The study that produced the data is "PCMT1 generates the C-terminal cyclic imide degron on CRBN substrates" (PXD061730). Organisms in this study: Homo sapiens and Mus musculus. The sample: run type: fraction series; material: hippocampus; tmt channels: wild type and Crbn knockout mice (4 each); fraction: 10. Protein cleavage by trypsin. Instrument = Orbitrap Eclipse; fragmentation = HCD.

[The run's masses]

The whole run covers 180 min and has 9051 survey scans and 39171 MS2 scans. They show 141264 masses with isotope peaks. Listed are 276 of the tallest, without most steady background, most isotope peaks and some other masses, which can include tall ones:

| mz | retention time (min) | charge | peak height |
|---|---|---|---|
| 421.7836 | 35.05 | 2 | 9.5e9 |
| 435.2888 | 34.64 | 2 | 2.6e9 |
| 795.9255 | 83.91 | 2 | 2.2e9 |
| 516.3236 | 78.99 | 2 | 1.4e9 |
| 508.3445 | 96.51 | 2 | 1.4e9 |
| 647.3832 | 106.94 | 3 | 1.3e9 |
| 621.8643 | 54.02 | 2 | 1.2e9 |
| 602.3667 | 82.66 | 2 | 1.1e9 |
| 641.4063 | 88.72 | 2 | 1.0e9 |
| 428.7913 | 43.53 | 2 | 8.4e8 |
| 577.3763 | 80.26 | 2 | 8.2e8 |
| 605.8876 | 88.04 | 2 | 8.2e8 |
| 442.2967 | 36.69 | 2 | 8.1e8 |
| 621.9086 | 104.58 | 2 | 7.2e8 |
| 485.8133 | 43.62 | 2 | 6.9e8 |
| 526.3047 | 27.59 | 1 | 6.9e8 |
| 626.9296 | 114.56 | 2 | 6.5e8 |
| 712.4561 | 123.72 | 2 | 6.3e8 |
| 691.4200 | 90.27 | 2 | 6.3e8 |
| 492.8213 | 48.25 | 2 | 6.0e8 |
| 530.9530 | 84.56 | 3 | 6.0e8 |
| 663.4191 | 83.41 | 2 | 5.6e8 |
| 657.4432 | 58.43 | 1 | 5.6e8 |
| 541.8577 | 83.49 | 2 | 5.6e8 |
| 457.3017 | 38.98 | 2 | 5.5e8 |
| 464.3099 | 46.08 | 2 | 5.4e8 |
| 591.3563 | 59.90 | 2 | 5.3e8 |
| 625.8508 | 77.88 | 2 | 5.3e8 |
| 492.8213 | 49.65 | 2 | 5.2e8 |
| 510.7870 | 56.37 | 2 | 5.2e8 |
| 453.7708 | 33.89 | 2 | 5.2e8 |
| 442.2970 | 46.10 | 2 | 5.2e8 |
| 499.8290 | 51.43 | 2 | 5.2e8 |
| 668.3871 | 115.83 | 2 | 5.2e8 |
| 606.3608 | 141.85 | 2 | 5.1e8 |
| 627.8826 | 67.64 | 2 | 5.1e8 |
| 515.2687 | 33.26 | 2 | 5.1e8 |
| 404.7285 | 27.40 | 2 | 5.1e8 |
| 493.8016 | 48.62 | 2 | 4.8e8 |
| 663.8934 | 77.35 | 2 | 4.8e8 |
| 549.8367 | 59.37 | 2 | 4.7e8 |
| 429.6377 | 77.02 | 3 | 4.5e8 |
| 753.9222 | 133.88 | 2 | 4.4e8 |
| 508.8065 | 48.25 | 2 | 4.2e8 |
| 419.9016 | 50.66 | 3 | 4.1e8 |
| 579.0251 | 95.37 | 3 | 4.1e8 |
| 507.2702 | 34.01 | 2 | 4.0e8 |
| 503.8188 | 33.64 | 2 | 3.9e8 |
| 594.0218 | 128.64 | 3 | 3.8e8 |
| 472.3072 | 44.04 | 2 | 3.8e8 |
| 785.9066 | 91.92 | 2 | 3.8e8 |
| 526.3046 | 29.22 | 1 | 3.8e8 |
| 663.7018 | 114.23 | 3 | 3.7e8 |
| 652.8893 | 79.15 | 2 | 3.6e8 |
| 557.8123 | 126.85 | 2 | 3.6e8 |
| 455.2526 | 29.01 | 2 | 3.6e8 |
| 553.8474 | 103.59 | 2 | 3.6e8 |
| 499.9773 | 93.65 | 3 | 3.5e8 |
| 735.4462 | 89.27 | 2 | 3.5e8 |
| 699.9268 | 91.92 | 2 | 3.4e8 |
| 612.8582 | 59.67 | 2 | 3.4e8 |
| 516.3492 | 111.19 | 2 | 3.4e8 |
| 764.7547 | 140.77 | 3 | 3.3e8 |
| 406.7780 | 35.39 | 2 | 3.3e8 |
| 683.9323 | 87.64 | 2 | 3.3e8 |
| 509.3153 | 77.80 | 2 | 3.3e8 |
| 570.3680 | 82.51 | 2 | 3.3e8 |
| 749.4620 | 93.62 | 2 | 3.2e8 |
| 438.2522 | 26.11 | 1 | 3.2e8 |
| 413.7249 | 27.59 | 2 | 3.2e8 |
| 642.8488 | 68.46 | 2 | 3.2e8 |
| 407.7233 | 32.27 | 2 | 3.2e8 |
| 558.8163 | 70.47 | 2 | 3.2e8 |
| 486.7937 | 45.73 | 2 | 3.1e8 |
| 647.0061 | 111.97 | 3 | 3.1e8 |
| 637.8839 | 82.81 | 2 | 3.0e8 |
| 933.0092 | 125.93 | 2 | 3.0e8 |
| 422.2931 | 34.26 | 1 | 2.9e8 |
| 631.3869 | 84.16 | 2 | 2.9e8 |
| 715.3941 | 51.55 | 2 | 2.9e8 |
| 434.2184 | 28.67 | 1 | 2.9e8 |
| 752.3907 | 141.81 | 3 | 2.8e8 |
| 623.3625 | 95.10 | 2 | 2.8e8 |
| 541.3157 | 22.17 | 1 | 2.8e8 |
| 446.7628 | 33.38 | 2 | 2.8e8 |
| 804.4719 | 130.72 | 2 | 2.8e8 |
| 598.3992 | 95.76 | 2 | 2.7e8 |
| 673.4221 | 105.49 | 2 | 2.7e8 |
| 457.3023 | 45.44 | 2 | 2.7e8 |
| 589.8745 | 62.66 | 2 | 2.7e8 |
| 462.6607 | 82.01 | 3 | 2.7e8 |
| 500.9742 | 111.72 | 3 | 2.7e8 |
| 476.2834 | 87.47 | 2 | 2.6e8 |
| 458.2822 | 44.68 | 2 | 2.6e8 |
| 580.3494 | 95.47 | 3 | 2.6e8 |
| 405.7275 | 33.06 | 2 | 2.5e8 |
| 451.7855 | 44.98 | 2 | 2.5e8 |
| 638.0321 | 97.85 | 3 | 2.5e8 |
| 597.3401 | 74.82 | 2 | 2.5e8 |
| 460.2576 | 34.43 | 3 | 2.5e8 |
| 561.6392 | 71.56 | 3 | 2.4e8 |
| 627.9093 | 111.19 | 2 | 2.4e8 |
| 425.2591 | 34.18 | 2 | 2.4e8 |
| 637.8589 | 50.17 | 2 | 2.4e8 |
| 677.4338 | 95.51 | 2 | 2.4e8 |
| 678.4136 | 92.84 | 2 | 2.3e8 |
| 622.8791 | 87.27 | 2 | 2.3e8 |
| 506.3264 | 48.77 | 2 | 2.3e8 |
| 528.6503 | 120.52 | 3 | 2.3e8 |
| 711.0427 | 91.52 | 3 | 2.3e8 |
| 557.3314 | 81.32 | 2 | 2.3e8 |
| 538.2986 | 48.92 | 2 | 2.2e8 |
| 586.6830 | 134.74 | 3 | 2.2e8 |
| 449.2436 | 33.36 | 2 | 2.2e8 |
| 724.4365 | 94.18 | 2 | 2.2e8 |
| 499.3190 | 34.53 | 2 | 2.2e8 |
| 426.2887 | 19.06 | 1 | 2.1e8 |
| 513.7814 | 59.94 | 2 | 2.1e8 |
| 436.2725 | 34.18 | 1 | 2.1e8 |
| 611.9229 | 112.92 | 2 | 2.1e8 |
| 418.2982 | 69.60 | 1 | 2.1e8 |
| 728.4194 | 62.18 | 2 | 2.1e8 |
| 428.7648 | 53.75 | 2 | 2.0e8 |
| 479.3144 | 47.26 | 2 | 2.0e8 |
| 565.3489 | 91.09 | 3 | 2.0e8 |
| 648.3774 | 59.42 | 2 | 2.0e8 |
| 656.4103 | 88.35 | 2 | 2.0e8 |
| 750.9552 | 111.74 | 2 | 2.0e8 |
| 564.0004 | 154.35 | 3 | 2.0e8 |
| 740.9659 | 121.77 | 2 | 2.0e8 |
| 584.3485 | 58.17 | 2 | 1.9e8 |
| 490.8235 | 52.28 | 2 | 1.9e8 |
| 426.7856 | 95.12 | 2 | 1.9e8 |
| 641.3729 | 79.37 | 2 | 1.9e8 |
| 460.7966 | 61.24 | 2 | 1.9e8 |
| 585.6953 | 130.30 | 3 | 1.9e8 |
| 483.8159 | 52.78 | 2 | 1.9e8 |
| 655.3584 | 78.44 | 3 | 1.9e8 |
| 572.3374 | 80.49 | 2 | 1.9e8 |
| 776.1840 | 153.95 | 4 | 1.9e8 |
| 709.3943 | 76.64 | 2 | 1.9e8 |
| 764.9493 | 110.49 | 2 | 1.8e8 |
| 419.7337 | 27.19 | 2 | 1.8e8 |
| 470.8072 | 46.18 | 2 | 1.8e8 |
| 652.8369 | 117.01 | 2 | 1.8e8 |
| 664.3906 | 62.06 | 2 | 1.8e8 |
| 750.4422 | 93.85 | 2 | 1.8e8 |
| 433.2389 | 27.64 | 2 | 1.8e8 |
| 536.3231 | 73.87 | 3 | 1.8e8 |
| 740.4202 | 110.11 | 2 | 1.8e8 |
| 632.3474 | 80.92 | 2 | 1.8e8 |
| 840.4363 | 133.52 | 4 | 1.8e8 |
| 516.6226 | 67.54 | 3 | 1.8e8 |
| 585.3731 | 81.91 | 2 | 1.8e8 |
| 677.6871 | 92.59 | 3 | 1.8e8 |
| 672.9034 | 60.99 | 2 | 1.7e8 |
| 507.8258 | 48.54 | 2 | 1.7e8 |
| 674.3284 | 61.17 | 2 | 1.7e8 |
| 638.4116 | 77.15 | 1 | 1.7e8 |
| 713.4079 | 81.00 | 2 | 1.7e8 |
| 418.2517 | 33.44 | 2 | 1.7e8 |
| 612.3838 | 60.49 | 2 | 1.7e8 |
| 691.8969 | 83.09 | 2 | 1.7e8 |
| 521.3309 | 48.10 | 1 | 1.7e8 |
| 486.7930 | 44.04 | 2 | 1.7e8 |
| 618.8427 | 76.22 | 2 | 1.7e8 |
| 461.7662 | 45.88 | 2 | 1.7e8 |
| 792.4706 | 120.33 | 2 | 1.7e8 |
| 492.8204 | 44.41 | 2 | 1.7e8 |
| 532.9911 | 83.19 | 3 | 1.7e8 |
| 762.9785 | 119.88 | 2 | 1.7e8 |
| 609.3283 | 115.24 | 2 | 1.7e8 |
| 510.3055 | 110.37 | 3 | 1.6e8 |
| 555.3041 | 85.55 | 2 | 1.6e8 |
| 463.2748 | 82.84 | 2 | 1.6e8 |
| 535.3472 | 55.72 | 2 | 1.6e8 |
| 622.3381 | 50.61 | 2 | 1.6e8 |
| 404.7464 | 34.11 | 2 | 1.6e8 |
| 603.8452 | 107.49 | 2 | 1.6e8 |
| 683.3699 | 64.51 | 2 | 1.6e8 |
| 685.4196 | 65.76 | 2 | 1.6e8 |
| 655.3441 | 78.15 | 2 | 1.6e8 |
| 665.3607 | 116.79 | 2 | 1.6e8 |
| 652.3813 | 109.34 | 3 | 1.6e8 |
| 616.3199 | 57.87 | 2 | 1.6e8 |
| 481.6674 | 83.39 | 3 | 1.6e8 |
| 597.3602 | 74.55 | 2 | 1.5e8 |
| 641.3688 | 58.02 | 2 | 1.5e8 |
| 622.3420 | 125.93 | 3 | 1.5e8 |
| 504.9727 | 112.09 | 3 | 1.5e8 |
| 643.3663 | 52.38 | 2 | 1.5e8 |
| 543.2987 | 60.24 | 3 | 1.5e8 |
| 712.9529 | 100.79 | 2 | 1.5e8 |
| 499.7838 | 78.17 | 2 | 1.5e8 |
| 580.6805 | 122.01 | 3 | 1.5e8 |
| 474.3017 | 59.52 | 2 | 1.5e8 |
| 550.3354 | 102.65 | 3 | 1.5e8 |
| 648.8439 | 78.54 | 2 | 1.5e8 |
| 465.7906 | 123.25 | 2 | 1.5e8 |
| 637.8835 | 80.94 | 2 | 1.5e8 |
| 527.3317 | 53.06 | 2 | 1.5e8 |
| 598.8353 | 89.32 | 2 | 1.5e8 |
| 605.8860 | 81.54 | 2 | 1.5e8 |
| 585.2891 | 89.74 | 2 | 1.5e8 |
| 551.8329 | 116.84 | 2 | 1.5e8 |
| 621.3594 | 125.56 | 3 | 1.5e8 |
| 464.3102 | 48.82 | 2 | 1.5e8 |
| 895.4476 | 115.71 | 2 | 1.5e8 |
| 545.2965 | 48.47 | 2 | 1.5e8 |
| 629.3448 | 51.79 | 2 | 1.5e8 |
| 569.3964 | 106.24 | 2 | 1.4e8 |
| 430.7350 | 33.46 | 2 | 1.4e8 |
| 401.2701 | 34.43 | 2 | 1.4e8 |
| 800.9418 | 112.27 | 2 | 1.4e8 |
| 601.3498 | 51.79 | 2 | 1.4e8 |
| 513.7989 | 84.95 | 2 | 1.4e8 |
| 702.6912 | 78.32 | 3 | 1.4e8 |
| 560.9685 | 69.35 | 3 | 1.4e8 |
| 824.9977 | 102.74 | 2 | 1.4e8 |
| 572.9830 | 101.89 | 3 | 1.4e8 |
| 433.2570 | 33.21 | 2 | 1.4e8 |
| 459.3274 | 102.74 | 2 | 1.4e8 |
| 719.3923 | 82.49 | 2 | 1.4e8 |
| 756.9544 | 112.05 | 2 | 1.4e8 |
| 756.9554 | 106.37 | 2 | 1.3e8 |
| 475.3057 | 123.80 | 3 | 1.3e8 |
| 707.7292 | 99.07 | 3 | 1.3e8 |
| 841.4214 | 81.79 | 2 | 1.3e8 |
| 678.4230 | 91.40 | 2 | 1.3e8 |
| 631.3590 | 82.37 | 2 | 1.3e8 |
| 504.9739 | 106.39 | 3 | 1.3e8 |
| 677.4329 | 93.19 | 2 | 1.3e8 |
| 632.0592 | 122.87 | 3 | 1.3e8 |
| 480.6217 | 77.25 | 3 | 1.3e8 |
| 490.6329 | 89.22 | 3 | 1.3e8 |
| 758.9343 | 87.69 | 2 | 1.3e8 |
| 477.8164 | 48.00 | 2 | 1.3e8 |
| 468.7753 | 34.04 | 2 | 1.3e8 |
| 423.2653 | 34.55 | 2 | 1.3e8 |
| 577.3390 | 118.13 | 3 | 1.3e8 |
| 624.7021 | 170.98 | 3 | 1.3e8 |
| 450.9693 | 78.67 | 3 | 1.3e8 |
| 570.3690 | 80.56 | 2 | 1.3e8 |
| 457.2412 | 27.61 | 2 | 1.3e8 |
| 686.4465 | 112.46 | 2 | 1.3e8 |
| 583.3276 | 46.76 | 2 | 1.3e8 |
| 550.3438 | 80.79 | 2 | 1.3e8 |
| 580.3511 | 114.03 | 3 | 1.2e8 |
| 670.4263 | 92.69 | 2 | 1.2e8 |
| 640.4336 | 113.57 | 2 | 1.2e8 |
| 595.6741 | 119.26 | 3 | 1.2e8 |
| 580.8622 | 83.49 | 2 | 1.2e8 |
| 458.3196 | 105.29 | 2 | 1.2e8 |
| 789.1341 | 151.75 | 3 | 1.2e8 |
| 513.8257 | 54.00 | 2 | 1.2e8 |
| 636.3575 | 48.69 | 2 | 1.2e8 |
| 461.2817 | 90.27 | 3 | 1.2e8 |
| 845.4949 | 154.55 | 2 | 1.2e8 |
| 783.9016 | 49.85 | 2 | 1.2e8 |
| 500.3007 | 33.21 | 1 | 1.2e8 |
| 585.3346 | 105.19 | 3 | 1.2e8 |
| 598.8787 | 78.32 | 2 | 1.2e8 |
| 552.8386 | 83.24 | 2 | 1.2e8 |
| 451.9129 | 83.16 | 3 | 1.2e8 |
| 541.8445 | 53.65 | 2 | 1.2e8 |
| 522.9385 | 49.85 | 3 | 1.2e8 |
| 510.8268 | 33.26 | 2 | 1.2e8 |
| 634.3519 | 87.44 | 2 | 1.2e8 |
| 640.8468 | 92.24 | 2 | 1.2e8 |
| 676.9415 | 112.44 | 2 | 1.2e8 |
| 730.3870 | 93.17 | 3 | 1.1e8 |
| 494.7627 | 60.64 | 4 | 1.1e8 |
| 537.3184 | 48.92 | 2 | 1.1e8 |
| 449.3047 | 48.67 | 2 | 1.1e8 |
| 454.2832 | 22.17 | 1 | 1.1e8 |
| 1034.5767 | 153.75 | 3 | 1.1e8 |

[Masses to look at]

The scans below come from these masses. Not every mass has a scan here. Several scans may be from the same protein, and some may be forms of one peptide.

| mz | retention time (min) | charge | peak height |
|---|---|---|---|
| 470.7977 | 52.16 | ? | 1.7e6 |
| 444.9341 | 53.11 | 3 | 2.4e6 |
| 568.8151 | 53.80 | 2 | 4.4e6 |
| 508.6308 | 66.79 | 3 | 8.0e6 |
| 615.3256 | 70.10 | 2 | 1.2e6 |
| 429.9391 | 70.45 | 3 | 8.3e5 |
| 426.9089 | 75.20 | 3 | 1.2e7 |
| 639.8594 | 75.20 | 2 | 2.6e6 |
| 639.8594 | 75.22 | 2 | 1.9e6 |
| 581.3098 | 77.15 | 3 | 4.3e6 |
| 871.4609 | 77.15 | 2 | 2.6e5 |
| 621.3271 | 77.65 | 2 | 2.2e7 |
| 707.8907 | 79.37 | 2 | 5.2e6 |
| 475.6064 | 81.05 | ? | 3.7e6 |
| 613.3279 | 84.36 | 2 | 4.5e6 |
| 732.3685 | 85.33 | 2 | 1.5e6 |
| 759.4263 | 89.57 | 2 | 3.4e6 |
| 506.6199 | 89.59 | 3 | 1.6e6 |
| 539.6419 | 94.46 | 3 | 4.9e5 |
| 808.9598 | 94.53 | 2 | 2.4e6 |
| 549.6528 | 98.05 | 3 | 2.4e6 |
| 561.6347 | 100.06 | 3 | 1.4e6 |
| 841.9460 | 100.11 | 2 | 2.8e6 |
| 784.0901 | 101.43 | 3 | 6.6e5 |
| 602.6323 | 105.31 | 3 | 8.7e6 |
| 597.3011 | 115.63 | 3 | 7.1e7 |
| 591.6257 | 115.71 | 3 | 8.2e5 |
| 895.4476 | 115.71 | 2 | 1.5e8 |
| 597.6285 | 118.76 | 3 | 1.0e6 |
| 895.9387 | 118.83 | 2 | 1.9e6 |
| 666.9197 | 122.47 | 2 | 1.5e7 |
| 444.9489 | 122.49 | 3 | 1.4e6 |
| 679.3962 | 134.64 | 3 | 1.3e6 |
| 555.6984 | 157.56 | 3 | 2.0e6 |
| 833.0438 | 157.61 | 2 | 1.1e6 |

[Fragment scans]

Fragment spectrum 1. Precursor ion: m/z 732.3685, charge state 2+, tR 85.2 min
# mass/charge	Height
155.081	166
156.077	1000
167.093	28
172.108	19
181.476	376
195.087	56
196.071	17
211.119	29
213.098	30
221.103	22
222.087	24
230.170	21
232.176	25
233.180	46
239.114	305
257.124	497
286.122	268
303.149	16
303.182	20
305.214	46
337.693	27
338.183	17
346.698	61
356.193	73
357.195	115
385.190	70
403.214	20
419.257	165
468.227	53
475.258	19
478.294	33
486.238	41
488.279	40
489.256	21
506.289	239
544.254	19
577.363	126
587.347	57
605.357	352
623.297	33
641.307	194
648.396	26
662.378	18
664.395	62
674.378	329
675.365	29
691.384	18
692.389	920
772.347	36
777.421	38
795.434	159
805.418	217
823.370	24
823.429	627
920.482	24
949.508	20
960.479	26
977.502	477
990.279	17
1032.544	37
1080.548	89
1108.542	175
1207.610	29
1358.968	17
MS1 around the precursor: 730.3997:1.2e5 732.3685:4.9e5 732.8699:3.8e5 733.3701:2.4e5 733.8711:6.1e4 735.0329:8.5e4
Proposed peptide: [TMTpro]-NSVSMPGMVTH (prob. 99%)
Interpreted peaks: y1 (156.077); y2 (257.124); y3 (356.193); y5 (544.254); y6 (641.307); y7 (772.347); b1 (419.257); b2 (506.289); b3 (605.357); b4 (692.389); b5 (823.429); b6 (920.482); b7 (977.502); b8 (1108.542); b9 (1207.610); y2-H2O (239.114); y3-H2O (338.183); y6-H2O (623.297); b2-H2O (488.279); b3-H2O (587.347); b4-H2O (674.378); b4-NH3 (675.365); b5-H2O (805.418); b7-NH3 (960.479); a2 (478.294); a3 (577.363); a4 (664.395); a5 (795.434); a7 (949.508); a8 (1080.548); PG internal (155.081); MPG internal (286.122); PGMV internal (385.190); PGMVT internal (486.238); intact tag (305.214)

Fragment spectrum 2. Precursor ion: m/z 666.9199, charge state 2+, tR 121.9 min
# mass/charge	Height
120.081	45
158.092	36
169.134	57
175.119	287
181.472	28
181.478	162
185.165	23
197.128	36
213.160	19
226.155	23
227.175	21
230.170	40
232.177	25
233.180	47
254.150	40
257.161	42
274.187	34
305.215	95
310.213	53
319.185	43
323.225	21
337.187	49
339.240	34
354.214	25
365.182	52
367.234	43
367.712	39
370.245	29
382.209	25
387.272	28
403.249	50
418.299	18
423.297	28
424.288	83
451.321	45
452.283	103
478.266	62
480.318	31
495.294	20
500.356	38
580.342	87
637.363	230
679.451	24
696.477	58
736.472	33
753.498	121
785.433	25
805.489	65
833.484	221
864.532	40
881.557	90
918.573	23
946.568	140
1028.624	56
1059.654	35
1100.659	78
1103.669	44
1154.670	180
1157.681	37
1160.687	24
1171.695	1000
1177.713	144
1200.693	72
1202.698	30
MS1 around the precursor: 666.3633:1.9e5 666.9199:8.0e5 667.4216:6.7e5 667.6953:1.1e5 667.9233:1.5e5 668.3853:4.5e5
Proposed peptide: [TMTpro]-FQGPVLLVR (prob. 99%)
Interpreted peaks: y1 (175.119); y2 (274.187); y3 (387.272); y4 (500.356); y6 (696.477); y7 (753.498); y8 (881.557); b1 (452.283); b2 (580.342); b3 (637.363); b5 (833.484); b6 (946.568); b7 (1059.654); y1-NH3 (158.092); y2-NH3 (257.161); y3-NH3 (370.245); y6-NH3 (679.451); y7-NH3 (736.472); y8-NH3 (864.532); a1 (424.288); a5 (805.489); a6 (918.573); GPV internal (254.150); PVL internal (310.213); GPVL internal (367.234); QGPV internal (382.209); PVLL internal (423.297); immonium F (120.081); intact tag (305.215)

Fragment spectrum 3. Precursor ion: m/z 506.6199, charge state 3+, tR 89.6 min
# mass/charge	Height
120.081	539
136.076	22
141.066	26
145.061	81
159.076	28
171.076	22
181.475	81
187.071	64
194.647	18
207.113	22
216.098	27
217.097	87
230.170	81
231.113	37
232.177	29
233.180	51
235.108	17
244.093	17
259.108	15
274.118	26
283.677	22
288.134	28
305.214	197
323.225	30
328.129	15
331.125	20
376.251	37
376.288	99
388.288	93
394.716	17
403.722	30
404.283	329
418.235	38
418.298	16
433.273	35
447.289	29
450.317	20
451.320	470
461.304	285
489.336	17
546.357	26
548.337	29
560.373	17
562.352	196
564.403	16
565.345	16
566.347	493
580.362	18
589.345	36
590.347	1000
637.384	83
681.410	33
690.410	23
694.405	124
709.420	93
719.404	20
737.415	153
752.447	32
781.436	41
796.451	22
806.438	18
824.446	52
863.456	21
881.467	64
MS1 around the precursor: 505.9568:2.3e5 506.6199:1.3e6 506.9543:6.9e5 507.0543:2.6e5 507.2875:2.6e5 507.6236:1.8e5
Proposed peptide: [TMTpro]-LYQDGGEK[TMTpro] (prob. 90%)
Interpreted peaks: y1 (451.320); y2 (580.362); y3 (637.384); y4 (694.405); b1 (418.298); b3 (709.420); b4 (824.446); b5 (881.467); y2-H2O (562.352); b4-H2O (806.438); b5-H2O (863.456); a4 (796.451); GGE internal (244.093); immonium Y (136.076); intact tag (305.214)

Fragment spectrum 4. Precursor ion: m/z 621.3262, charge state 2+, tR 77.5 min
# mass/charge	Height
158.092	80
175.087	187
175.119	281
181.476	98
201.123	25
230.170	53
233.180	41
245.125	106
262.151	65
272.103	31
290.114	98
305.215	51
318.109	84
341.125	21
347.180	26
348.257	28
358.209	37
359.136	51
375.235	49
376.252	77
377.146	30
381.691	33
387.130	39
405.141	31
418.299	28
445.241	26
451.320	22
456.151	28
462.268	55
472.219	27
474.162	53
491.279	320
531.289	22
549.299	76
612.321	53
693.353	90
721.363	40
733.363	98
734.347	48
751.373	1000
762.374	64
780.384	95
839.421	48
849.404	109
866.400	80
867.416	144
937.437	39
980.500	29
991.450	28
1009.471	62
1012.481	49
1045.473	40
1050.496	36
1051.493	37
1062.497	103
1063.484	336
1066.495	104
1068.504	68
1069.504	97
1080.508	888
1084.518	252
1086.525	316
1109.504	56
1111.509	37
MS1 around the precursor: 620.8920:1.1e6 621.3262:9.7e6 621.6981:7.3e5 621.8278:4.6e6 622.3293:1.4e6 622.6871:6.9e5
Proposed peptide: [TMTpro]-ADW[Oxidation]SSLSR (prob. 90%)
Interpreted peaks: y1 (175.119); y2 (262.151); y3 (375.235); y4 (462.268); y5 (549.299); y6 (751.373); y7 (866.400); b1 (376.252); b2 (491.279); b3 (693.353); b4 (780.384); b5 (867.416); b6 (980.500); y1-NH3 (158.092); y2-NH3 (245.125); y3-NH3 (358.209); y4-NH3 (445.241); y5-H2O (531.289); y6-H2O (733.363); y6-NH3 (734.347); b4-H2O (762.374); b5-H2O (849.404); a1 (348.257); a5 (839.421); precursor-H2O++ (612.321); SL internal (201.123); W[Oxidation]S-H2O internal (272.103); W[Oxidation]S internal (290.114); DW[Oxidation] internal (318.109); W[Oxidation]SS-H2O internal (359.136); W[Oxidation]SS internal (377.146); DW[Oxidation]S-H2O internal (387.130); DW[Oxidation]S internal (405.141); intact tag (305.215)

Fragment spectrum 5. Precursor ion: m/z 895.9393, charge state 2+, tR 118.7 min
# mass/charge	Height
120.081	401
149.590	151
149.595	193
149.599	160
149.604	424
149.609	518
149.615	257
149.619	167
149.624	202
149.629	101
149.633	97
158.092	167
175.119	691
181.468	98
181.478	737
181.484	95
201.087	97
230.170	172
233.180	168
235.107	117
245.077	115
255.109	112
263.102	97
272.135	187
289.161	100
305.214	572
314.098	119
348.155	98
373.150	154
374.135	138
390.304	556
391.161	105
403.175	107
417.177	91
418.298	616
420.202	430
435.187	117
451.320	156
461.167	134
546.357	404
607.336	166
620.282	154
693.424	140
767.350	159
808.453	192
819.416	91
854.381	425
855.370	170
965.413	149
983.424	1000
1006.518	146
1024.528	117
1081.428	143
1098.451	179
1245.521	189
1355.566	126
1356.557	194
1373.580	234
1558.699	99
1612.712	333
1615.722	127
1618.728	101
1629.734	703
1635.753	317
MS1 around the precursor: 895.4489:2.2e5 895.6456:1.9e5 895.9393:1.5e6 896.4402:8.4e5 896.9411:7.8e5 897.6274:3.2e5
Proposed peptide: [TMTpro]-IQFN[Deamidated]ESFAEMNR (prob. 99%)
Interpreted peaks: y1 (175.119); y2 (289.161); y3 (420.202); y5 (620.282); y6 (767.350); y7 (854.381); y8 (983.424); y9 (1098.451); y10 (1245.521); y11 (1373.580); b1 (418.298); b2 (546.357); b3 (693.424); b4 (808.453); b6 (1024.528); y1-NH3 (158.092); y2-NH3 (272.135); y3-NH3 (403.175); y8-H2O (965.413); y9-NH3 (1081.428); y11-H2O (1355.566); y11-NH3 (1356.557); b6-H2O (1006.518); a1 (390.304); AE internal (201.087); SF internal (235.107); N[Deamidated]E internal (245.077); FN[Deamidated] internal (263.102); FAE internal (348.155); QFN[Deamidated] internal (391.161); ESFA internal (435.187); immonium F (120.081); intact tag (305.214)

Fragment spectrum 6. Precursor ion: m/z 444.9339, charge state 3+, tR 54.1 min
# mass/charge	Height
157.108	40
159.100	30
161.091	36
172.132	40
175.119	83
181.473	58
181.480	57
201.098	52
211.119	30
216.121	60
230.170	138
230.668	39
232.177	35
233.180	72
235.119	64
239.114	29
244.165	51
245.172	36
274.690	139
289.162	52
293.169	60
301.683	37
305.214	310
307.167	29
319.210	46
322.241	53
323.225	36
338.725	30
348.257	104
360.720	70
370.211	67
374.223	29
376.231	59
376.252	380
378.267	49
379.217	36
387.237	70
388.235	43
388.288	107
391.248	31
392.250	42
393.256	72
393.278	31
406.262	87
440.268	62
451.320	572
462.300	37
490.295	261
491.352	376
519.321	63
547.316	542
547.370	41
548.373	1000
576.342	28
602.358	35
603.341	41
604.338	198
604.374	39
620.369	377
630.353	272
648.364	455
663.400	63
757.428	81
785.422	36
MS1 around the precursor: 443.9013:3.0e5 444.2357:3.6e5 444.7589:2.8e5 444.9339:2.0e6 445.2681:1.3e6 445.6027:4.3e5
Proposed peptide: [TMTpro]-ANGTHPK[TMTpro] (prob. 99%)
Interpreted peaks: y1 (451.320); y2 (548.373); y2++ (274.690); b1 (376.252); b2 (490.295); b3 (547.316); b4 (648.364); b5 (785.422); b4-H2O (630.353); a1 (348.257); a2 (462.300); a3 (519.321); a4 (620.369); a5 (757.428); TH-CO internal (211.119); HP internal (235.119); TH internal (239.114); intact tag (305.214)

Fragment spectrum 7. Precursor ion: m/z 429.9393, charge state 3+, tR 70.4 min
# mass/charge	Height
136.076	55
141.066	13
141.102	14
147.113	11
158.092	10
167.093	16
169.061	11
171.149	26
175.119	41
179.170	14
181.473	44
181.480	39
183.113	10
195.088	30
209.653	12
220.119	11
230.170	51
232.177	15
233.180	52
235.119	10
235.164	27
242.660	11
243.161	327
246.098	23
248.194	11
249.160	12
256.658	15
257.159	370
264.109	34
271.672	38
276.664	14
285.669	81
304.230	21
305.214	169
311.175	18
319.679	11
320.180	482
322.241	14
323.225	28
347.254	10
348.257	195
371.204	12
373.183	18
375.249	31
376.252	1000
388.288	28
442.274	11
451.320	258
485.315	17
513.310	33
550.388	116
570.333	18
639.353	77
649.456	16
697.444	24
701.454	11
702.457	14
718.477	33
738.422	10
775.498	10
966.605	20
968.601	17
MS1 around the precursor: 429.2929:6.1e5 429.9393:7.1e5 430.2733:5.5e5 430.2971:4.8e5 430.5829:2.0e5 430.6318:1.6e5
Proposed peptide: [TMTpro]-AHGS[Dehydrated]VVK[TMTpro] (prob. 90%)
Interpreted peaks: y1 (451.320); y2 (550.388); y3 (649.456); y4 (718.477); y5 (775.498); b1 (376.252); b2 (513.310); b2++ (257.159); b3 (570.333); b3++ (285.669); b4 (639.353); b4++ (320.180); b5 (738.422); y4-NH3 (701.454); b3-H2O++ (276.664); b4-H2O++ (311.175); a1 (348.257); a2 (485.315); HG-CO internal (167.093); HG internal (195.088); HGS[Dehydrated]-H2O internal (246.098); HGS[Dehydrated] internal (264.109); intact tag (305.214)

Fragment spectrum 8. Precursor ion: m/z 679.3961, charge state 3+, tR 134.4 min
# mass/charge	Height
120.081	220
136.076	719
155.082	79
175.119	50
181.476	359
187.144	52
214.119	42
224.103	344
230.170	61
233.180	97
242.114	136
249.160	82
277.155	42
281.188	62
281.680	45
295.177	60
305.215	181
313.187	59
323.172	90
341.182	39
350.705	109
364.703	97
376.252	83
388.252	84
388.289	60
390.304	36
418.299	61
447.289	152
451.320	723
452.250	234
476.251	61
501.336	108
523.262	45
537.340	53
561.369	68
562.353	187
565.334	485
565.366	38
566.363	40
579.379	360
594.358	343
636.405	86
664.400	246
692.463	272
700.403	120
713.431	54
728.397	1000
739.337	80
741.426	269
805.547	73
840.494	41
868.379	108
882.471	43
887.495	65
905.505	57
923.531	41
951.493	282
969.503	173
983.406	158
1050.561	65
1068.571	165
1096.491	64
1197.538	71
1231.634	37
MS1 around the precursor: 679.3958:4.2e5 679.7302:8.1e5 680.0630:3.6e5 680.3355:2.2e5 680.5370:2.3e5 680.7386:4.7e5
Proposed peptide: [TMTpro]-M[Oxidation]LYPGSVYLLQK[TMTpro] (prob. 99%)
Interpreted peaks: y1 (451.320); y2 (579.379); y3 (692.463); y4 (805.547); b1 (452.250); b2 (565.334); b3 (728.397); b5 (882.471); b6 (969.503); b7 (1068.571); b8 (1231.634); y2-H2O (561.369); y2-NH3 (562.353); y2-NH3++ (281.680); b2-CH4SO (501.336); b3-CH4SO (664.400); b6-CH4SO (905.505); b6-H2O (951.493); b7-H2O (1050.561); a2 (537.340); a3 (700.403); PG internal (155.082); PGS-H2O internal (224.103); PGS internal (242.114); LY-CO internal (249.160); LY internal (277.155); PGSV internal (341.182); immonium Y (136.076); intact tag (305.215)

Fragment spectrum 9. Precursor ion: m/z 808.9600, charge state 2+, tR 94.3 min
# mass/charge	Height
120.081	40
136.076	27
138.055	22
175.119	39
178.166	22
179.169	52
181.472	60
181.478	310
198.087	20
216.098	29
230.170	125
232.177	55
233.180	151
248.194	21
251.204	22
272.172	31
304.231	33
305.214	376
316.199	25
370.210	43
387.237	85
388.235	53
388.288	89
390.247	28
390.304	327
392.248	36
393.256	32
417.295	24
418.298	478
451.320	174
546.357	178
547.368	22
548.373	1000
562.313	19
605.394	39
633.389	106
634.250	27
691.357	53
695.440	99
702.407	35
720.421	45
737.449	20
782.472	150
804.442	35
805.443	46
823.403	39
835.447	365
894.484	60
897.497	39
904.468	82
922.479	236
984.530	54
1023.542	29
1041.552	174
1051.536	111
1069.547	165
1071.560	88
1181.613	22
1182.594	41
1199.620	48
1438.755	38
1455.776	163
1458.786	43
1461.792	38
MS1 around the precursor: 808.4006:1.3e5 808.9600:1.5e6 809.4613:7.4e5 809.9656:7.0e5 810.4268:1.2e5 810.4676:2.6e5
Proposed peptide: [TMTpro]-IQSSDSFPK[TMTpro] (prob. 99%)
Interpreted peaks: y1 (451.320); y2 (548.373); y3 (695.440); y4 (782.472); y5 (897.497); y6 (984.530); y7 (1071.560); y8 (1199.620); b1 (418.298); b2 (546.357); b3 (633.389); b4 (720.421); b5 (835.447); b6 (922.479); b7 (1069.547); y8-H2O (1181.613); y8-NH3 (1182.594); b4-H2O (702.407); b6-H2O (904.468); b7-H2O (1051.536); a1 (390.304); a3 (605.394); a6 (894.484); a7 (1041.552); QS-H2O internal (198.087); QS internal (216.098); immonium F (120.081); intact tag (305.214)

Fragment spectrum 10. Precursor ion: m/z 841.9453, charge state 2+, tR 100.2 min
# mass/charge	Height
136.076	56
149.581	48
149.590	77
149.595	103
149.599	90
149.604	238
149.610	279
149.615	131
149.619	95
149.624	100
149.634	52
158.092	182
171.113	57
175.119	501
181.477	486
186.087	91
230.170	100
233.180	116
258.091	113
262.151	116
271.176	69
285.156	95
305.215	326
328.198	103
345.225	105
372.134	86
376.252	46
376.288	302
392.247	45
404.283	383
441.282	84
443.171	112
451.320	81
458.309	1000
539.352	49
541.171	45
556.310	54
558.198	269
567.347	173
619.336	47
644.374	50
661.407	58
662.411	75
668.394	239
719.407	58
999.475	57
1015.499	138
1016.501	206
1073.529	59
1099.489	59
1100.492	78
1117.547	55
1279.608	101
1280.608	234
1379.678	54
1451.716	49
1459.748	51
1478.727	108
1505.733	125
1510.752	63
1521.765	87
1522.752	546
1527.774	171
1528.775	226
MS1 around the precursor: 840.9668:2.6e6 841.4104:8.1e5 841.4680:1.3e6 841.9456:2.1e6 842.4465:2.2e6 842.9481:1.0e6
Proposed peptide: [TMTpro]-VYTPC[Carbamidomethyl]NADIGLR (prob. 99%)
Interpreted peaks: y1 (175.119); y3 (345.225); y4 (458.309); y6 (644.374); y9 (1015.499); y11 (1279.608); b1 (404.283); b2 (567.347); b3 (668.394); y1-NH3 (158.092); y2-NH3 (271.176); y3-NH3 (328.198); y4-NH3 (441.282); y5-NH3 (556.310); a1 (376.288); a2 (539.352); PC[Carbamidomethyl]N internal (372.134); PC[Carbamidomethyl]NA internal (443.171); PC[Carbamidomethyl]NAD internal (558.198); immonium Y (136.076); intact tag (305.215)

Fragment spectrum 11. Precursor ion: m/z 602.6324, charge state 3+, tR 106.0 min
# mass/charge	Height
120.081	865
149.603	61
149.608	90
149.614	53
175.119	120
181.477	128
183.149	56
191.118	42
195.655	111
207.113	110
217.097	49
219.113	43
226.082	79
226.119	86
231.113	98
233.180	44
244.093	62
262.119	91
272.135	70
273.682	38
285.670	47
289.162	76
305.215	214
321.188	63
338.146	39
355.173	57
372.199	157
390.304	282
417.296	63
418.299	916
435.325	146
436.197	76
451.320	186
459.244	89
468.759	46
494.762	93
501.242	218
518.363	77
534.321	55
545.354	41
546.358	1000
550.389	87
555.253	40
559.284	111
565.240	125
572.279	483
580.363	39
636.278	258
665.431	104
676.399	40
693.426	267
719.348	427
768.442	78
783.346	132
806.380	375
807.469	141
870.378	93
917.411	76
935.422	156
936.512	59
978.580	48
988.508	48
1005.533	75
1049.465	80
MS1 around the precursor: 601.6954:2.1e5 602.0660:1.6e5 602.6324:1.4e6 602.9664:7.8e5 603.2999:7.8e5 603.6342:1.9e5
Compared with scan 5, the neutral mass is about 15.01 Da heavier. The peaks in common include that scan's b1, b2, b3, y1 and y2.
Proposed peptide: [TMTpro]-IQFNESFAEM[Oxidation]NR (prob. 99%)
Interpreted peaks: y1 (175.119); y2 (289.162); y3 (436.197); y4 (565.240); y5 (636.278); y6 (783.346); y7 (870.378); b1 (418.299); b2 (546.358); b3 (693.426); b4 (807.469); b5 (936.512); y2-NH3 (272.135); y3-CH4SO (372.199); y4-CH4SO (501.242); y5-CH4SO (572.279); y6-CH4SO (719.348); y7-CH4SO (806.380); y8-CH4SO (935.422); y9-CH4SO (1049.465); b3-NH3 (676.399); b6-H2O (1005.533); a1 (390.304); a2 (518.363); a3 (665.431); FA-CO internal (191.118); FA internal (219.113); NE-H2O internal (226.082); NE internal (244.093); FN internal (262.119); immonium F (120.081); intact tag (305.215)

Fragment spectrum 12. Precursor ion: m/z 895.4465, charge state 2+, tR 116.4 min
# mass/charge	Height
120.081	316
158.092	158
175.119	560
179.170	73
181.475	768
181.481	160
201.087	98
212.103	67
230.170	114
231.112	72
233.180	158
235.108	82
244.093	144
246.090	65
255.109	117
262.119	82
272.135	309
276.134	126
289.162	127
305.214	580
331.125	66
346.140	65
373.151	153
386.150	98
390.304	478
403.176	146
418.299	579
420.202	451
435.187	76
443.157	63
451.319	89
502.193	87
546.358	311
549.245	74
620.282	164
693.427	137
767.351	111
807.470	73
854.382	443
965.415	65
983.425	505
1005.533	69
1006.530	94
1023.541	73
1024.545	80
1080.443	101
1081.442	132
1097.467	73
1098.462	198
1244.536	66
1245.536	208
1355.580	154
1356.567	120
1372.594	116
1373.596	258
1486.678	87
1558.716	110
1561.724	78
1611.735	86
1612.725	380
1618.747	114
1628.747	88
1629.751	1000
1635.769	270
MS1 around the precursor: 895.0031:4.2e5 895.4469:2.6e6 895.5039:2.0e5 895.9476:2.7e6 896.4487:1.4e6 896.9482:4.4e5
Relative to scan 5, this peptide measures about 0.99 Da lighter. Recurring here: scan 5's b3, y1, y2, y3, y5, y6, y7 and y8. Moved by the same mass: scan 5's b4 to 807.470, b6 to 1023.541, y9 to 1097.467, y10 to 1244.536, y11 to 1372.594.
Proposed peptide: [TMTpro]-IQFNESFAEMNR (prob. 99%)
Interpreted peaks: y1 (175.119); y2 (289.162); y3 (420.202); y4 (549.245); y5 (620.282); y6 (767.351); y7 (854.382); y8 (983.425); y9 (1097.467); y10 (1244.536); y11 (1372.594); b1 (418.299); b2 (546.358); b3 (693.427); b4 (807.470); b6 (1023.541); y1-NH3 (158.092); y2-NH3 (272.135); y3-NH3 (403.176); y8-H2O (965.415); y9-NH3 (1080.443); y11-NH3 (1355.580); b6-H2O (1005.533); a1 (390.304); AE internal (201.087); SF internal (235.108); NE internal (244.093); MN internal (246.090); FN internal (262.119); QF internal (276.134); NES internal (331.125); ESFA internal (435.187); immonium F (120.081); intact tag (305.214); b6 isotope (1024.545); y9-NH3 isotope (1081.442)

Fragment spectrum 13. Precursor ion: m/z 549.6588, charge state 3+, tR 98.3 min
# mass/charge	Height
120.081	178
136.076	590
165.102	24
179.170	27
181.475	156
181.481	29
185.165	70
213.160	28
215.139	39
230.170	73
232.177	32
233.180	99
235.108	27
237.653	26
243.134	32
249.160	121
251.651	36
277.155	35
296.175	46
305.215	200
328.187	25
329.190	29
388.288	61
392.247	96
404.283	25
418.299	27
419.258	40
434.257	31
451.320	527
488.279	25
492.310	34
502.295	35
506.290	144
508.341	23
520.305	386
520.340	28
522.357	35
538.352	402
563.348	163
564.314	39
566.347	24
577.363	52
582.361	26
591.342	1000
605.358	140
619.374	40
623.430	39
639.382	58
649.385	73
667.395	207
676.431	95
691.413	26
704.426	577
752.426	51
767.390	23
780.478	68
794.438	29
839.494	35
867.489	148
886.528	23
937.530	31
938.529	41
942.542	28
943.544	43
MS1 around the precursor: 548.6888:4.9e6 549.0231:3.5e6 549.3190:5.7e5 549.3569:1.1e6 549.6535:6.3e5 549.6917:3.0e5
Proposed peptide: [TMTpro]-SQAIYLESK[TMTpro] (prob. 99%)
Interpreted peaks: y1 (451.320); y2 (538.352); y3 (667.395); y4 (780.478); y5 (943.544); b1 (392.247); b2 (520.305); b3 (591.342); b4 (704.426); b5 (867.489); y2-H2O (520.340); y3-H2O (649.385); b2-H2O (502.295); a2 (492.310); a3 (563.348); a4 (676.431); a5 (839.494); LE-CO internal (215.139); LE internal (243.134); IY-CO internal (249.160); IY internal (277.155); immonium Y (136.076); intact tag (305.215)

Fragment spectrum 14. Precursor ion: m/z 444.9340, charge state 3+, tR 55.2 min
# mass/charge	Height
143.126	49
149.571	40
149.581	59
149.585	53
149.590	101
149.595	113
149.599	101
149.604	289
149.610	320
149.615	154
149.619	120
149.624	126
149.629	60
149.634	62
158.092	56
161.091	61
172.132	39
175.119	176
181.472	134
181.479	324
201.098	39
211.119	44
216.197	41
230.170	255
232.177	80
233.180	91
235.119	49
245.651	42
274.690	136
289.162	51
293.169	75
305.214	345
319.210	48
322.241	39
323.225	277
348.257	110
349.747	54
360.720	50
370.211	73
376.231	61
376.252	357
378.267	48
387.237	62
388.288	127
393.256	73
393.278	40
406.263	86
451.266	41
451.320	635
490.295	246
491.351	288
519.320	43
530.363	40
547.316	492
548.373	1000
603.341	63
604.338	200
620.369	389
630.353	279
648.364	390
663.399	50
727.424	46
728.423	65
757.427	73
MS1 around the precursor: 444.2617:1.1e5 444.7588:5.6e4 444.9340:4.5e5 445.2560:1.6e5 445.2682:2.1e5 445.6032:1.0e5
Same precursor as scan 6. The peaks in common include scan 6's b1, b2, b3, b4, y1, y2 and y2++.
Proposed peptide: [TMTpro]-ANGTHPK[TMTpro] (prob. 99%)
Interpreted peaks: y1 (451.320); y2 (548.373); y2++ (274.690); b1 (376.252); b2 (490.295); b3 (547.316); b4 (648.364); y2-H2O (530.363); b4-H2O (630.353); a1 (348.257); a3 (519.320); a4 (620.369); intact tag (305.214)

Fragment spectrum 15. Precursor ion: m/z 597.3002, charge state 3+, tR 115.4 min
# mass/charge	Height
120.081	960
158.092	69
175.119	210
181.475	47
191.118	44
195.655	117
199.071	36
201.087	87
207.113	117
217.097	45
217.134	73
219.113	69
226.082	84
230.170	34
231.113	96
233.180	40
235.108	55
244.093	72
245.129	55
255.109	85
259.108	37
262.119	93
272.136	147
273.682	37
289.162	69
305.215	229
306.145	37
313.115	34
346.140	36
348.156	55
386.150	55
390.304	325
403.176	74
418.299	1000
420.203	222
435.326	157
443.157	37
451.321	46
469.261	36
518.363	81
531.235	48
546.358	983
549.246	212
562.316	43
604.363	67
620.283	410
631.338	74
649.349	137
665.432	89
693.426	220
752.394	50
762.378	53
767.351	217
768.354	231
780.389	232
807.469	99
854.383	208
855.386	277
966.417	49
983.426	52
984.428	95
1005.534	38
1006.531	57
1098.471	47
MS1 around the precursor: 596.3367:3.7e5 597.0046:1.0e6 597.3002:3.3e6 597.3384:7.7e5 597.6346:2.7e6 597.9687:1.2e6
Same neutral mass as scan 12, in a different charge state. The peaks in common include that scan's y1, y2, y3, y4, y5, y6, y7 and y8.
Proposed peptide: [TMTpro]-IQFNESFAEMNR (prob. 99%)
Interpreted peaks: y1 (175.119); y2 (289.162); y3 (420.203); y4 (549.246); y5 (620.283); y6 (767.351); y7 (854.383); y8 (983.426); b1 (418.299); b2 (546.358); b3 (693.426); b4 (807.469); y1-NH3 (158.092); y2-NH3 (272.136); y3-NH3 (403.176); y4-H2O (531.235); b6-H2O (1005.534); a1 (390.304); a2 (518.363); a3 (665.432); FA-CO internal (191.118); AE internal (201.087); SF-CO internal (207.113); SF-H2O internal (217.097); FA internal (219.113); NE-H2O internal (226.082); SF internal (235.108); NE internal (244.093); FN internal (262.119); SFA internal (306.145); FAE internal (348.156); immonium F (120.081); intact tag (305.215)

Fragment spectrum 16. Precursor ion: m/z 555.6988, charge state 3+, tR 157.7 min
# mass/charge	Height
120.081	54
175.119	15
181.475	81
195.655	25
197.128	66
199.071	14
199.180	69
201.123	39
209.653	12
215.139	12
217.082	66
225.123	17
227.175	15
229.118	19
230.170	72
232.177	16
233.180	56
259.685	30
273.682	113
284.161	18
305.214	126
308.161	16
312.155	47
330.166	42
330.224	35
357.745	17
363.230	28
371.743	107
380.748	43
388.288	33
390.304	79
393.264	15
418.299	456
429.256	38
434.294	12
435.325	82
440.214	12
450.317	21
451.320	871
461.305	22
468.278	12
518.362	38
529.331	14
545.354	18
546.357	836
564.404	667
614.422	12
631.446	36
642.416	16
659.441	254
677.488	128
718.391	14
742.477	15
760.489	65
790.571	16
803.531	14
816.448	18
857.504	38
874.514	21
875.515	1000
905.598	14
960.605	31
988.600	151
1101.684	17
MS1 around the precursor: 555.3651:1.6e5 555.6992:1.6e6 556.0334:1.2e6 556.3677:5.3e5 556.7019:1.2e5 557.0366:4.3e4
Proposed peptide: [TMTpro]-LQLTDLLIK[TMTpro] (prob. 99%)
Interpreted peaks: y1 (451.320); y2 (564.404); y3 (677.488); y4 (790.571); y5 (905.598); b1 (418.299); b2 (546.357); b3 (659.441); b4 (760.489); b5 (875.515); b6 (988.600); b7 (1101.684); y1-NH3 (434.294); b2-NH3 (529.331); b3-NH3 (642.416); b4-H2O (742.477); b5-H2O (857.504); a1 (390.304); a2 (518.362); a3 (631.446); a6 (960.605); LT-H2O internal (197.128); TD-H2O internal (199.071); LL-CO internal (199.180); DL-CO internal (201.123); LT internal (215.139); TD internal (217.082); LL internal (227.175); DL internal (229.118); LTD-H2O internal (312.155); LTD internal (330.166); intact tag (305.214)

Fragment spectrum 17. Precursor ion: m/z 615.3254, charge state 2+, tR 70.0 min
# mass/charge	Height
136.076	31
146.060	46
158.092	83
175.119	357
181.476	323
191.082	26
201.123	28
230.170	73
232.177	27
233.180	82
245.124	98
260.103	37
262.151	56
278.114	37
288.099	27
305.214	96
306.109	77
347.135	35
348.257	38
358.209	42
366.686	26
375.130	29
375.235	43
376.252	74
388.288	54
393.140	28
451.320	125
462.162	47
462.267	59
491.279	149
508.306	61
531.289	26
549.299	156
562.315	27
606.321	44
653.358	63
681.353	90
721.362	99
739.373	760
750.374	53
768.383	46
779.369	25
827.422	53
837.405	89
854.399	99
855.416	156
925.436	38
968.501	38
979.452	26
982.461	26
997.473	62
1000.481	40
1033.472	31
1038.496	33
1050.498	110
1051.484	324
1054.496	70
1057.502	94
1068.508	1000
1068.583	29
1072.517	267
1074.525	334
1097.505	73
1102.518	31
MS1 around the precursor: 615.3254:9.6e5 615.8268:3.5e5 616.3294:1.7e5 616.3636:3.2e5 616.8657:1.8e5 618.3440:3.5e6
Compared with scan 4, this peptide measures about 12.00 Da lighter. Recurring here: that scan's b1, b2, y1, y2, y3, y4 and y5. Shifted by that mass: that scan's b3 to 681.353, b4 to 768.383, b5 to 855.416, b6 to 968.501, y6 to 739.373.
Proposed peptide: [TMTpro]-ADW[Trp->Kynurenin]SSLSR (prob. 90%)
Interpreted peaks: y1 (175.119); y2 (262.151); y3 (375.235); y4 (462.267); y5 (549.299); y6 (739.373); y7 (854.399); b1 (376.252); b2 (491.279); b3 (681.353); b4 (768.383); b5 (855.416); b6 (968.501); y1-NH3 (158.092); y2-NH3 (245.124); y3-NH3 (358.209); y5-H2O (531.289); y6-H2O (721.362); b4-H2O (750.374); b5-H2O (837.405); a1 (348.257); a3 (653.358); a5 (827.422); precursor-H2O++ (606.321); SL internal (201.123); W[Trp->Kynurenin]S-H2O internal (260.103); W[Trp->Kynurenin]S internal (278.114); DW[Trp->Kynurenin] internal (306.109); DW[Trp->Kynurenin]S-H2O internal (375.130); DW[Trp->Kynurenin]S internal (393.140); intact tag (305.214)

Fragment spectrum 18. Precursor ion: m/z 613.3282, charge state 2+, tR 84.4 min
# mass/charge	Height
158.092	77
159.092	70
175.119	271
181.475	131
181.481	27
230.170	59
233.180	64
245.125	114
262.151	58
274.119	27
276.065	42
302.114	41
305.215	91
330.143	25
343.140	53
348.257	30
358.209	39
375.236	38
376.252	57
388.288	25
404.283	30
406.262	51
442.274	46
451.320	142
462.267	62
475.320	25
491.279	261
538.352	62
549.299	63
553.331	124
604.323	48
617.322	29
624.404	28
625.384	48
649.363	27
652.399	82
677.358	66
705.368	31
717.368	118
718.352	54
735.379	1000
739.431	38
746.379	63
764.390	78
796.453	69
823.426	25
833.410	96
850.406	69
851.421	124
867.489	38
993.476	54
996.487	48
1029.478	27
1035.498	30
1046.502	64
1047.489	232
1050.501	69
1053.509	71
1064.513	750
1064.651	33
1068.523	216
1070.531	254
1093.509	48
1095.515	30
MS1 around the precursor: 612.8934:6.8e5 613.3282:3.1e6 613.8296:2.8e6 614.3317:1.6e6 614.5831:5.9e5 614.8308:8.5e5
Against scan 17, the neutral mass is about 3.99 Da lighter. The peaks in common include that scan's b1, b2, y1, y2, y3, y4 and y5. Shifted by that mass: that scan's b3 to 677.358, b4 to 764.390, b5 to 851.421, y6 to 735.379, y7 to 850.406.
Proposed peptide: [TMTpro]-ADWSSLSR (prob. 99%)
Interpreted peaks: y1 (175.119); y2 (262.151); y3 (375.236); y4 (462.267); y5 (549.299); y6 (735.379); y7 (850.406); b1 (376.252); b2 (491.279); b3 (677.358); b4 (764.390); b5 (851.421); y1-NH3 (158.092); y2-NH3 (245.125); y3-NH3 (358.209); y6-H2O (717.368); y6-NH3 (718.352); b4-H2O (746.379); b5-H2O (833.410); a1 (348.257); a3 (649.363); a5 (823.426); precursor-H2O++ (604.323); WS internal (274.119); DW internal (302.114); immonium W (159.092); intact tag (305.215)

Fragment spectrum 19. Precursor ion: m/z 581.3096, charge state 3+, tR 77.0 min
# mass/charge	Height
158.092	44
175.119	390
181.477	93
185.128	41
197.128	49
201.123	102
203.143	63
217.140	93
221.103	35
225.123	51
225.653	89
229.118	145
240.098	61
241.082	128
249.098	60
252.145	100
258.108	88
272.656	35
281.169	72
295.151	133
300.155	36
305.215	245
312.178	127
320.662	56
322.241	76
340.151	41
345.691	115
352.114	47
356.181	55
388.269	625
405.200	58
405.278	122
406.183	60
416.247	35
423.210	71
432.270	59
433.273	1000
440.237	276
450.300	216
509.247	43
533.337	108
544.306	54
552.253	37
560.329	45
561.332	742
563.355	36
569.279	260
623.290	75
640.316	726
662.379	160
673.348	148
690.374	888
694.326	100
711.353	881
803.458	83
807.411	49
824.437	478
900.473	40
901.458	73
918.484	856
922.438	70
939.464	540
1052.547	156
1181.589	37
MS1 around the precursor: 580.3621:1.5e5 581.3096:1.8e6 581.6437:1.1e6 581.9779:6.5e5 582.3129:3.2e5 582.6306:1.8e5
Proposed peptide: [TMTpro]-QQELDLAAEQHR (prob. 99%)
Interpreted peaks: y1 (175.119); y2 (312.178); y3 (440.237); y4 (569.279); y5 (640.316); y5++ (320.662); y6 (711.353); y6++ (356.181); y7 (824.437); y8 (939.464); y9 (1052.547); y10 (1181.589); b1 (433.273); b2 (561.332); b3 (690.374); b4 (803.458); b5 (918.484); y1-NH3 (158.092); y2-NH3 (295.151); y3-NH3 (423.210); y4-NH3 (552.253); y5-NH3 (623.290); y6-NH3 (694.326); y7-NH3 (807.411); y8-NH3 (922.438); b2-NH3 (544.306); b3-NH3 (673.348); b5-H2O (900.473); b5-NH3 (901.458); a1 (405.278); a2 (533.337); a3 (662.379); LA internal (185.128); LD-CO internal (201.123); LD internal (229.118); QE-H2O internal (240.098); QE internal (258.108); DLA internal (300.155); intact tag (305.215)

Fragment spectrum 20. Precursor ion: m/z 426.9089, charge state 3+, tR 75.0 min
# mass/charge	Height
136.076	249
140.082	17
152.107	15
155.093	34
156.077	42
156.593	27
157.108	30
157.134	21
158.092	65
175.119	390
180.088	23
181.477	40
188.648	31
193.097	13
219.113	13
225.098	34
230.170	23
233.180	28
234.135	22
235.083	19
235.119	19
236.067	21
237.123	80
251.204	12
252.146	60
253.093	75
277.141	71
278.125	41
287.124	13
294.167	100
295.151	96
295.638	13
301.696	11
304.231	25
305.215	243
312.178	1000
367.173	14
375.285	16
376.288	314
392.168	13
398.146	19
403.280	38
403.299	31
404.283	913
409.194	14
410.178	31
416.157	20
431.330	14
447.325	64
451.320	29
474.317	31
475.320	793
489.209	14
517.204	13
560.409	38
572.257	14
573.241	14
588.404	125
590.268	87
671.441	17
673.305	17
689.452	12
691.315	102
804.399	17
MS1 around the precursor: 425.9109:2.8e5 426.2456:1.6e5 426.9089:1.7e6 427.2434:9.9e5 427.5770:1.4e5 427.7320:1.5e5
Proposed peptide: [TMTpro]-VALTYDHR (prob. 99%)
Interpreted peaks: y1 (175.119); y2 (312.178); y2++ (156.593); y4 (590.268); y4++ (295.638); y5 (691.315); y6 (804.399); b1 (404.283); b2 (475.320); b3 (588.404); b4 (689.452); y1-H2O (157.108); y1-NH3 (158.092); y2-H2O (294.167); y2-NH3 (295.151); y3-H2O (409.194); y3-NH3 (410.178); y4-H2O (572.257); y4-NH3 (573.241); y4-NH3++ (287.124); y5-H2O (673.305); b4-H2O (671.441); a1 (376.288); a2 (447.325); a3 (560.409); DH-CO internal (225.098); DH internal (253.093); YDH internal (416.157); TYDH internal (517.204); immonium Y (136.076); intact tag (305.215)

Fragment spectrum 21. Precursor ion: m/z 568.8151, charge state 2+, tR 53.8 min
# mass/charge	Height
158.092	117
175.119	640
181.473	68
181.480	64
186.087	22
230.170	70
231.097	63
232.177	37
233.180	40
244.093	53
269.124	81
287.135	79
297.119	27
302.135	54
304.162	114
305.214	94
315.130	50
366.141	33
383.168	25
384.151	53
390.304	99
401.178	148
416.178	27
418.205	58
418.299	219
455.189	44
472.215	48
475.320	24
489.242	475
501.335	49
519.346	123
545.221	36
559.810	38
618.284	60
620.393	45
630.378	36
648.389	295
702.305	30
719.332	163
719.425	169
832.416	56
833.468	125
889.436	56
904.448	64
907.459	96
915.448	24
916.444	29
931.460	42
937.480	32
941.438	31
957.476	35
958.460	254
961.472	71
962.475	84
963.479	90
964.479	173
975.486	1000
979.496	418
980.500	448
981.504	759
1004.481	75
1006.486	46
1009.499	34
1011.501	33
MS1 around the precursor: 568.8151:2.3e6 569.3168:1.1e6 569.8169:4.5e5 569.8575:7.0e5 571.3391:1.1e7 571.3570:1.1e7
Proposed peptide: [TMTpro]-LTEANER (prob. 99%)
Interpreted peaks: y1 (175.119); y2 (304.162); y3 (418.205); y4 (489.242); y5 (618.284); y6 (719.332); b1 (418.299); b2 (519.346); b3 (648.389); b4 (719.425); b5 (833.468); y1-NH3 (158.092); y2-NH3 (287.135); y3-NH3 (401.178); y4-NH3 (472.215); y6-NH3 (702.305); b2-H2O (501.335); b3-H2O (630.378); a1 (390.304); a3 (620.393); precursor-H2O++ (559.810); EAN-H2O internal (297.119); TEA internal (302.135); EAN internal (315.130); TEAN internal (416.178); intact tag (305.214)

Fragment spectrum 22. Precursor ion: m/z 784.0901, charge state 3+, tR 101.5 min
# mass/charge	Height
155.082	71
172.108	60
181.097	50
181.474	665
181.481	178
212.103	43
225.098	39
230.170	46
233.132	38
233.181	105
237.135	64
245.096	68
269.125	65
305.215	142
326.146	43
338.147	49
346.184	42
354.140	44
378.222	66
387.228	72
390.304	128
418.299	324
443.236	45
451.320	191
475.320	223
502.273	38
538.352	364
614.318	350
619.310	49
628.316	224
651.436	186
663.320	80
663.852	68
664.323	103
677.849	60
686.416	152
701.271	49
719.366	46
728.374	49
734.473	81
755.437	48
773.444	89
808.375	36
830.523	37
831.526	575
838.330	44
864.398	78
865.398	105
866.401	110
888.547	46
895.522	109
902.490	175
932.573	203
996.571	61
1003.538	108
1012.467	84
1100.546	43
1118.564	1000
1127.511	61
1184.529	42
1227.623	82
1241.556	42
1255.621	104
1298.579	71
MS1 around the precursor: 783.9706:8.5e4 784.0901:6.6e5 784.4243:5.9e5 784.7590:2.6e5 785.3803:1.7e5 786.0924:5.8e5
Proposed peptide: [TMTpro]-LGPNSETDHVTPM[Oxidation]ISK[TMTpro] (prob. 99%)
Interpreted peaks: y1 (451.320); y2 (538.352); y3 (651.436); y5 (895.522); y6 (996.571); b1 (418.299); b2 (475.320); b4 (686.416); b5 (773.444); b6 (902.490); b7 (1003.538); b8 (1118.564); b9 (1255.621); b9++ (628.316); b10++ (677.849); b11++ (728.374); y4-CH4SO (734.473); y5-CH4SO (831.526); y6-CH4SO (932.573); b5-H2O (755.437); b8-H2O (1100.546); b9-H2O++ (619.310); b11-H2O++ (719.366); a1 (390.304); a9 (1227.623); GP internal (155.082); PN internal (212.103); HV internal (237.135); PM[Oxidation] internal (245.096); GPN internal (269.125); TDH internal (354.140); intact tag (305.215)

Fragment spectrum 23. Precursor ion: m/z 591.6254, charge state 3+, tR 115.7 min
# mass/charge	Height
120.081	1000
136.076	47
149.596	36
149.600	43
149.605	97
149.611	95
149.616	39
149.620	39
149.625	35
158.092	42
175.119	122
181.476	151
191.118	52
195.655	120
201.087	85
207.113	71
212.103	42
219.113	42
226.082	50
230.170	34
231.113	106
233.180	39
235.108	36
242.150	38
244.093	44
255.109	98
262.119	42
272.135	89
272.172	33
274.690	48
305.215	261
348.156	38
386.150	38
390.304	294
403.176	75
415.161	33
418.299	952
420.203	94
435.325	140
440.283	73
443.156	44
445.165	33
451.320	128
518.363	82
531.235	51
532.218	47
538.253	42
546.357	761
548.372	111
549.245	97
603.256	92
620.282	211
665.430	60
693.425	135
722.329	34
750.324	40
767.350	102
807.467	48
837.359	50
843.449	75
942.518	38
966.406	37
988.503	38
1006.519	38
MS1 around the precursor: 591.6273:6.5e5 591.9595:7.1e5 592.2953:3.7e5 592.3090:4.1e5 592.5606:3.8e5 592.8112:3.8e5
Proposed peptide: none found

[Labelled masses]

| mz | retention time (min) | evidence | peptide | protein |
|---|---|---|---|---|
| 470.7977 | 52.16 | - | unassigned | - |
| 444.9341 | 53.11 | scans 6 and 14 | [TMTpro]-ANGTHPK[TMTpro] | Psd3 (or a close relative) |
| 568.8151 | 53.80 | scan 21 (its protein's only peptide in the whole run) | [TMTpro]-LTEANER | Gemin5 (rests on one peptide) |
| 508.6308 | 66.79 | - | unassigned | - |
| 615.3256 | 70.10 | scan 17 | [TMTpro]-ADW[Trp->Kynurenin]SSLSR | Cox4i1 |
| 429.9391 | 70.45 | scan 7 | [TMTpro]-AHGS[Dehydrated]VVK[TMTpro] | Cox4i1 |
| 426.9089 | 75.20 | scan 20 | [TMTpro]-VALTYDHR | Dlst |
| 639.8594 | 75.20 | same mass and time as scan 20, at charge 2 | [TMTpro]-VALTYDHR | Dlst |
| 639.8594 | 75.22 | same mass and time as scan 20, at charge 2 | [TMTpro]-VALTYDHR | Dlst |
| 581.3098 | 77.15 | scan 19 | [TMTpro]-QQELDLAAEQHR | Trio |
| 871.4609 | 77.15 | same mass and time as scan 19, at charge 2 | [TMTpro]-QQELDLAAEQHR | Trio |
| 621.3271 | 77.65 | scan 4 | [TMTpro]-ADW[Oxidation]SSLSR | Cox4i1 |
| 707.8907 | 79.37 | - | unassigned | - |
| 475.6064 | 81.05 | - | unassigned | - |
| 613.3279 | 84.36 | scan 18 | [TMTpro]-ADWSSLSR | Cox4i1 |
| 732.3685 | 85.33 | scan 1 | [TMTpro]-NSVSMPGMVTH | Trio |
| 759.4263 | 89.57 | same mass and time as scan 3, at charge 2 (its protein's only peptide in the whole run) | [TMTpro]-LYQDGGEK[TMTpro] | Oxld1 (rests on one peptide) |
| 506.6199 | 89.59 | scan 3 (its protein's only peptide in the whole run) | [TMTpro]-LYQDGGEK[TMTpro] | Oxld1 (rests on one peptide) |
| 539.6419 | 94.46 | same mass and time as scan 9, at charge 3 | [TMTpro]-IQSSDSFPK[TMTpro] | Trio |
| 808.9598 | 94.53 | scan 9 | [TMTpro]-IQSSDSFPK[TMTpro] | Trio |
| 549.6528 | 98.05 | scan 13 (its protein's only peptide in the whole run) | [TMTpro]-SQAIYLESK[TMTpro] | Suds3 (rests on one peptide) |
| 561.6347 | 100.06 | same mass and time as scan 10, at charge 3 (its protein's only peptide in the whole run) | [TMTpro]-VYTPC[Carbamidomethyl]NADIGLR | Pde12 (rests on one peptide) |
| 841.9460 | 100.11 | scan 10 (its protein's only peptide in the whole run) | [TMTpro]-VYTPC[Carbamidomethyl]NADIGLR | Pde12 (rests on one peptide) |
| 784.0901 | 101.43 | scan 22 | [TMTpro]-LGPNSETDHVTPM[Oxidation]ISK[TMTpro] | Trio |
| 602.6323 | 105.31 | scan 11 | [TMTpro]-IQFNESFAEM[Oxidation]NR | Cox4i1 |
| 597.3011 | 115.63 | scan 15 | [TMTpro]-IQFNESFAEMNR | Cox4i1 |
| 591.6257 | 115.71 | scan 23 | unassigned | - |
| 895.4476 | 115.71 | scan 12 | [TMTpro]-IQFNESFAEMNR | Cox4i1 |
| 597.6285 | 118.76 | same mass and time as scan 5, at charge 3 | [TMTpro]-IQFN[Deamidated]ESFAEMNR | Cox4i1 |
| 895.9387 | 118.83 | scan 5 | [TMTpro]-IQFN[Deamidated]ESFAEMNR | Cox4i1 |
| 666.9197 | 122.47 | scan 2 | [TMTpro]-FQGPVLLVR | Abhd16a |
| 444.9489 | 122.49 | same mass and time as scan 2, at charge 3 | [TMTpro]-FQGPVLLVR | Abhd16a |
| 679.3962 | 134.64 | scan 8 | [TMTpro]-M[Oxidation]LYPGSVYLLQK[TMTpro] | Abhd16a |
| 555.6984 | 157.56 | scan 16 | [TMTpro]-LQLTDLLIK[TMTpro] | Trio |
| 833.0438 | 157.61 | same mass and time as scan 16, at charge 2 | [TMTpro]-LQLTDLLIK[TMTpro] | Trio |

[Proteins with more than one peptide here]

- Scans 1, 9, 16, 19 and 22: 5 peptides of Triple functional domain protein (Trio, Q0KL02). These scans cover residues 286-294, 889-900, 1047-1062, 1091-1101 and 2091-2099 of its 3102 residues.
- Scans 2 and 8: 2 peptides of Phosphatidylserine lipase ABHD16A (Abhd16a, Q9Z1Q2). These scans cover residues 220-231 and 418-426 of its 558 residues.
- Scans 4, 5, 7, 11, 12, 15, 17 and 18: 3 peptides of Cytochrome c oxidase subunit 4 isoform 1, mitochondrial (Cox4i1, P19783). These scans cover residues 23-29, 68-75 and 84-95 of its 169 residues.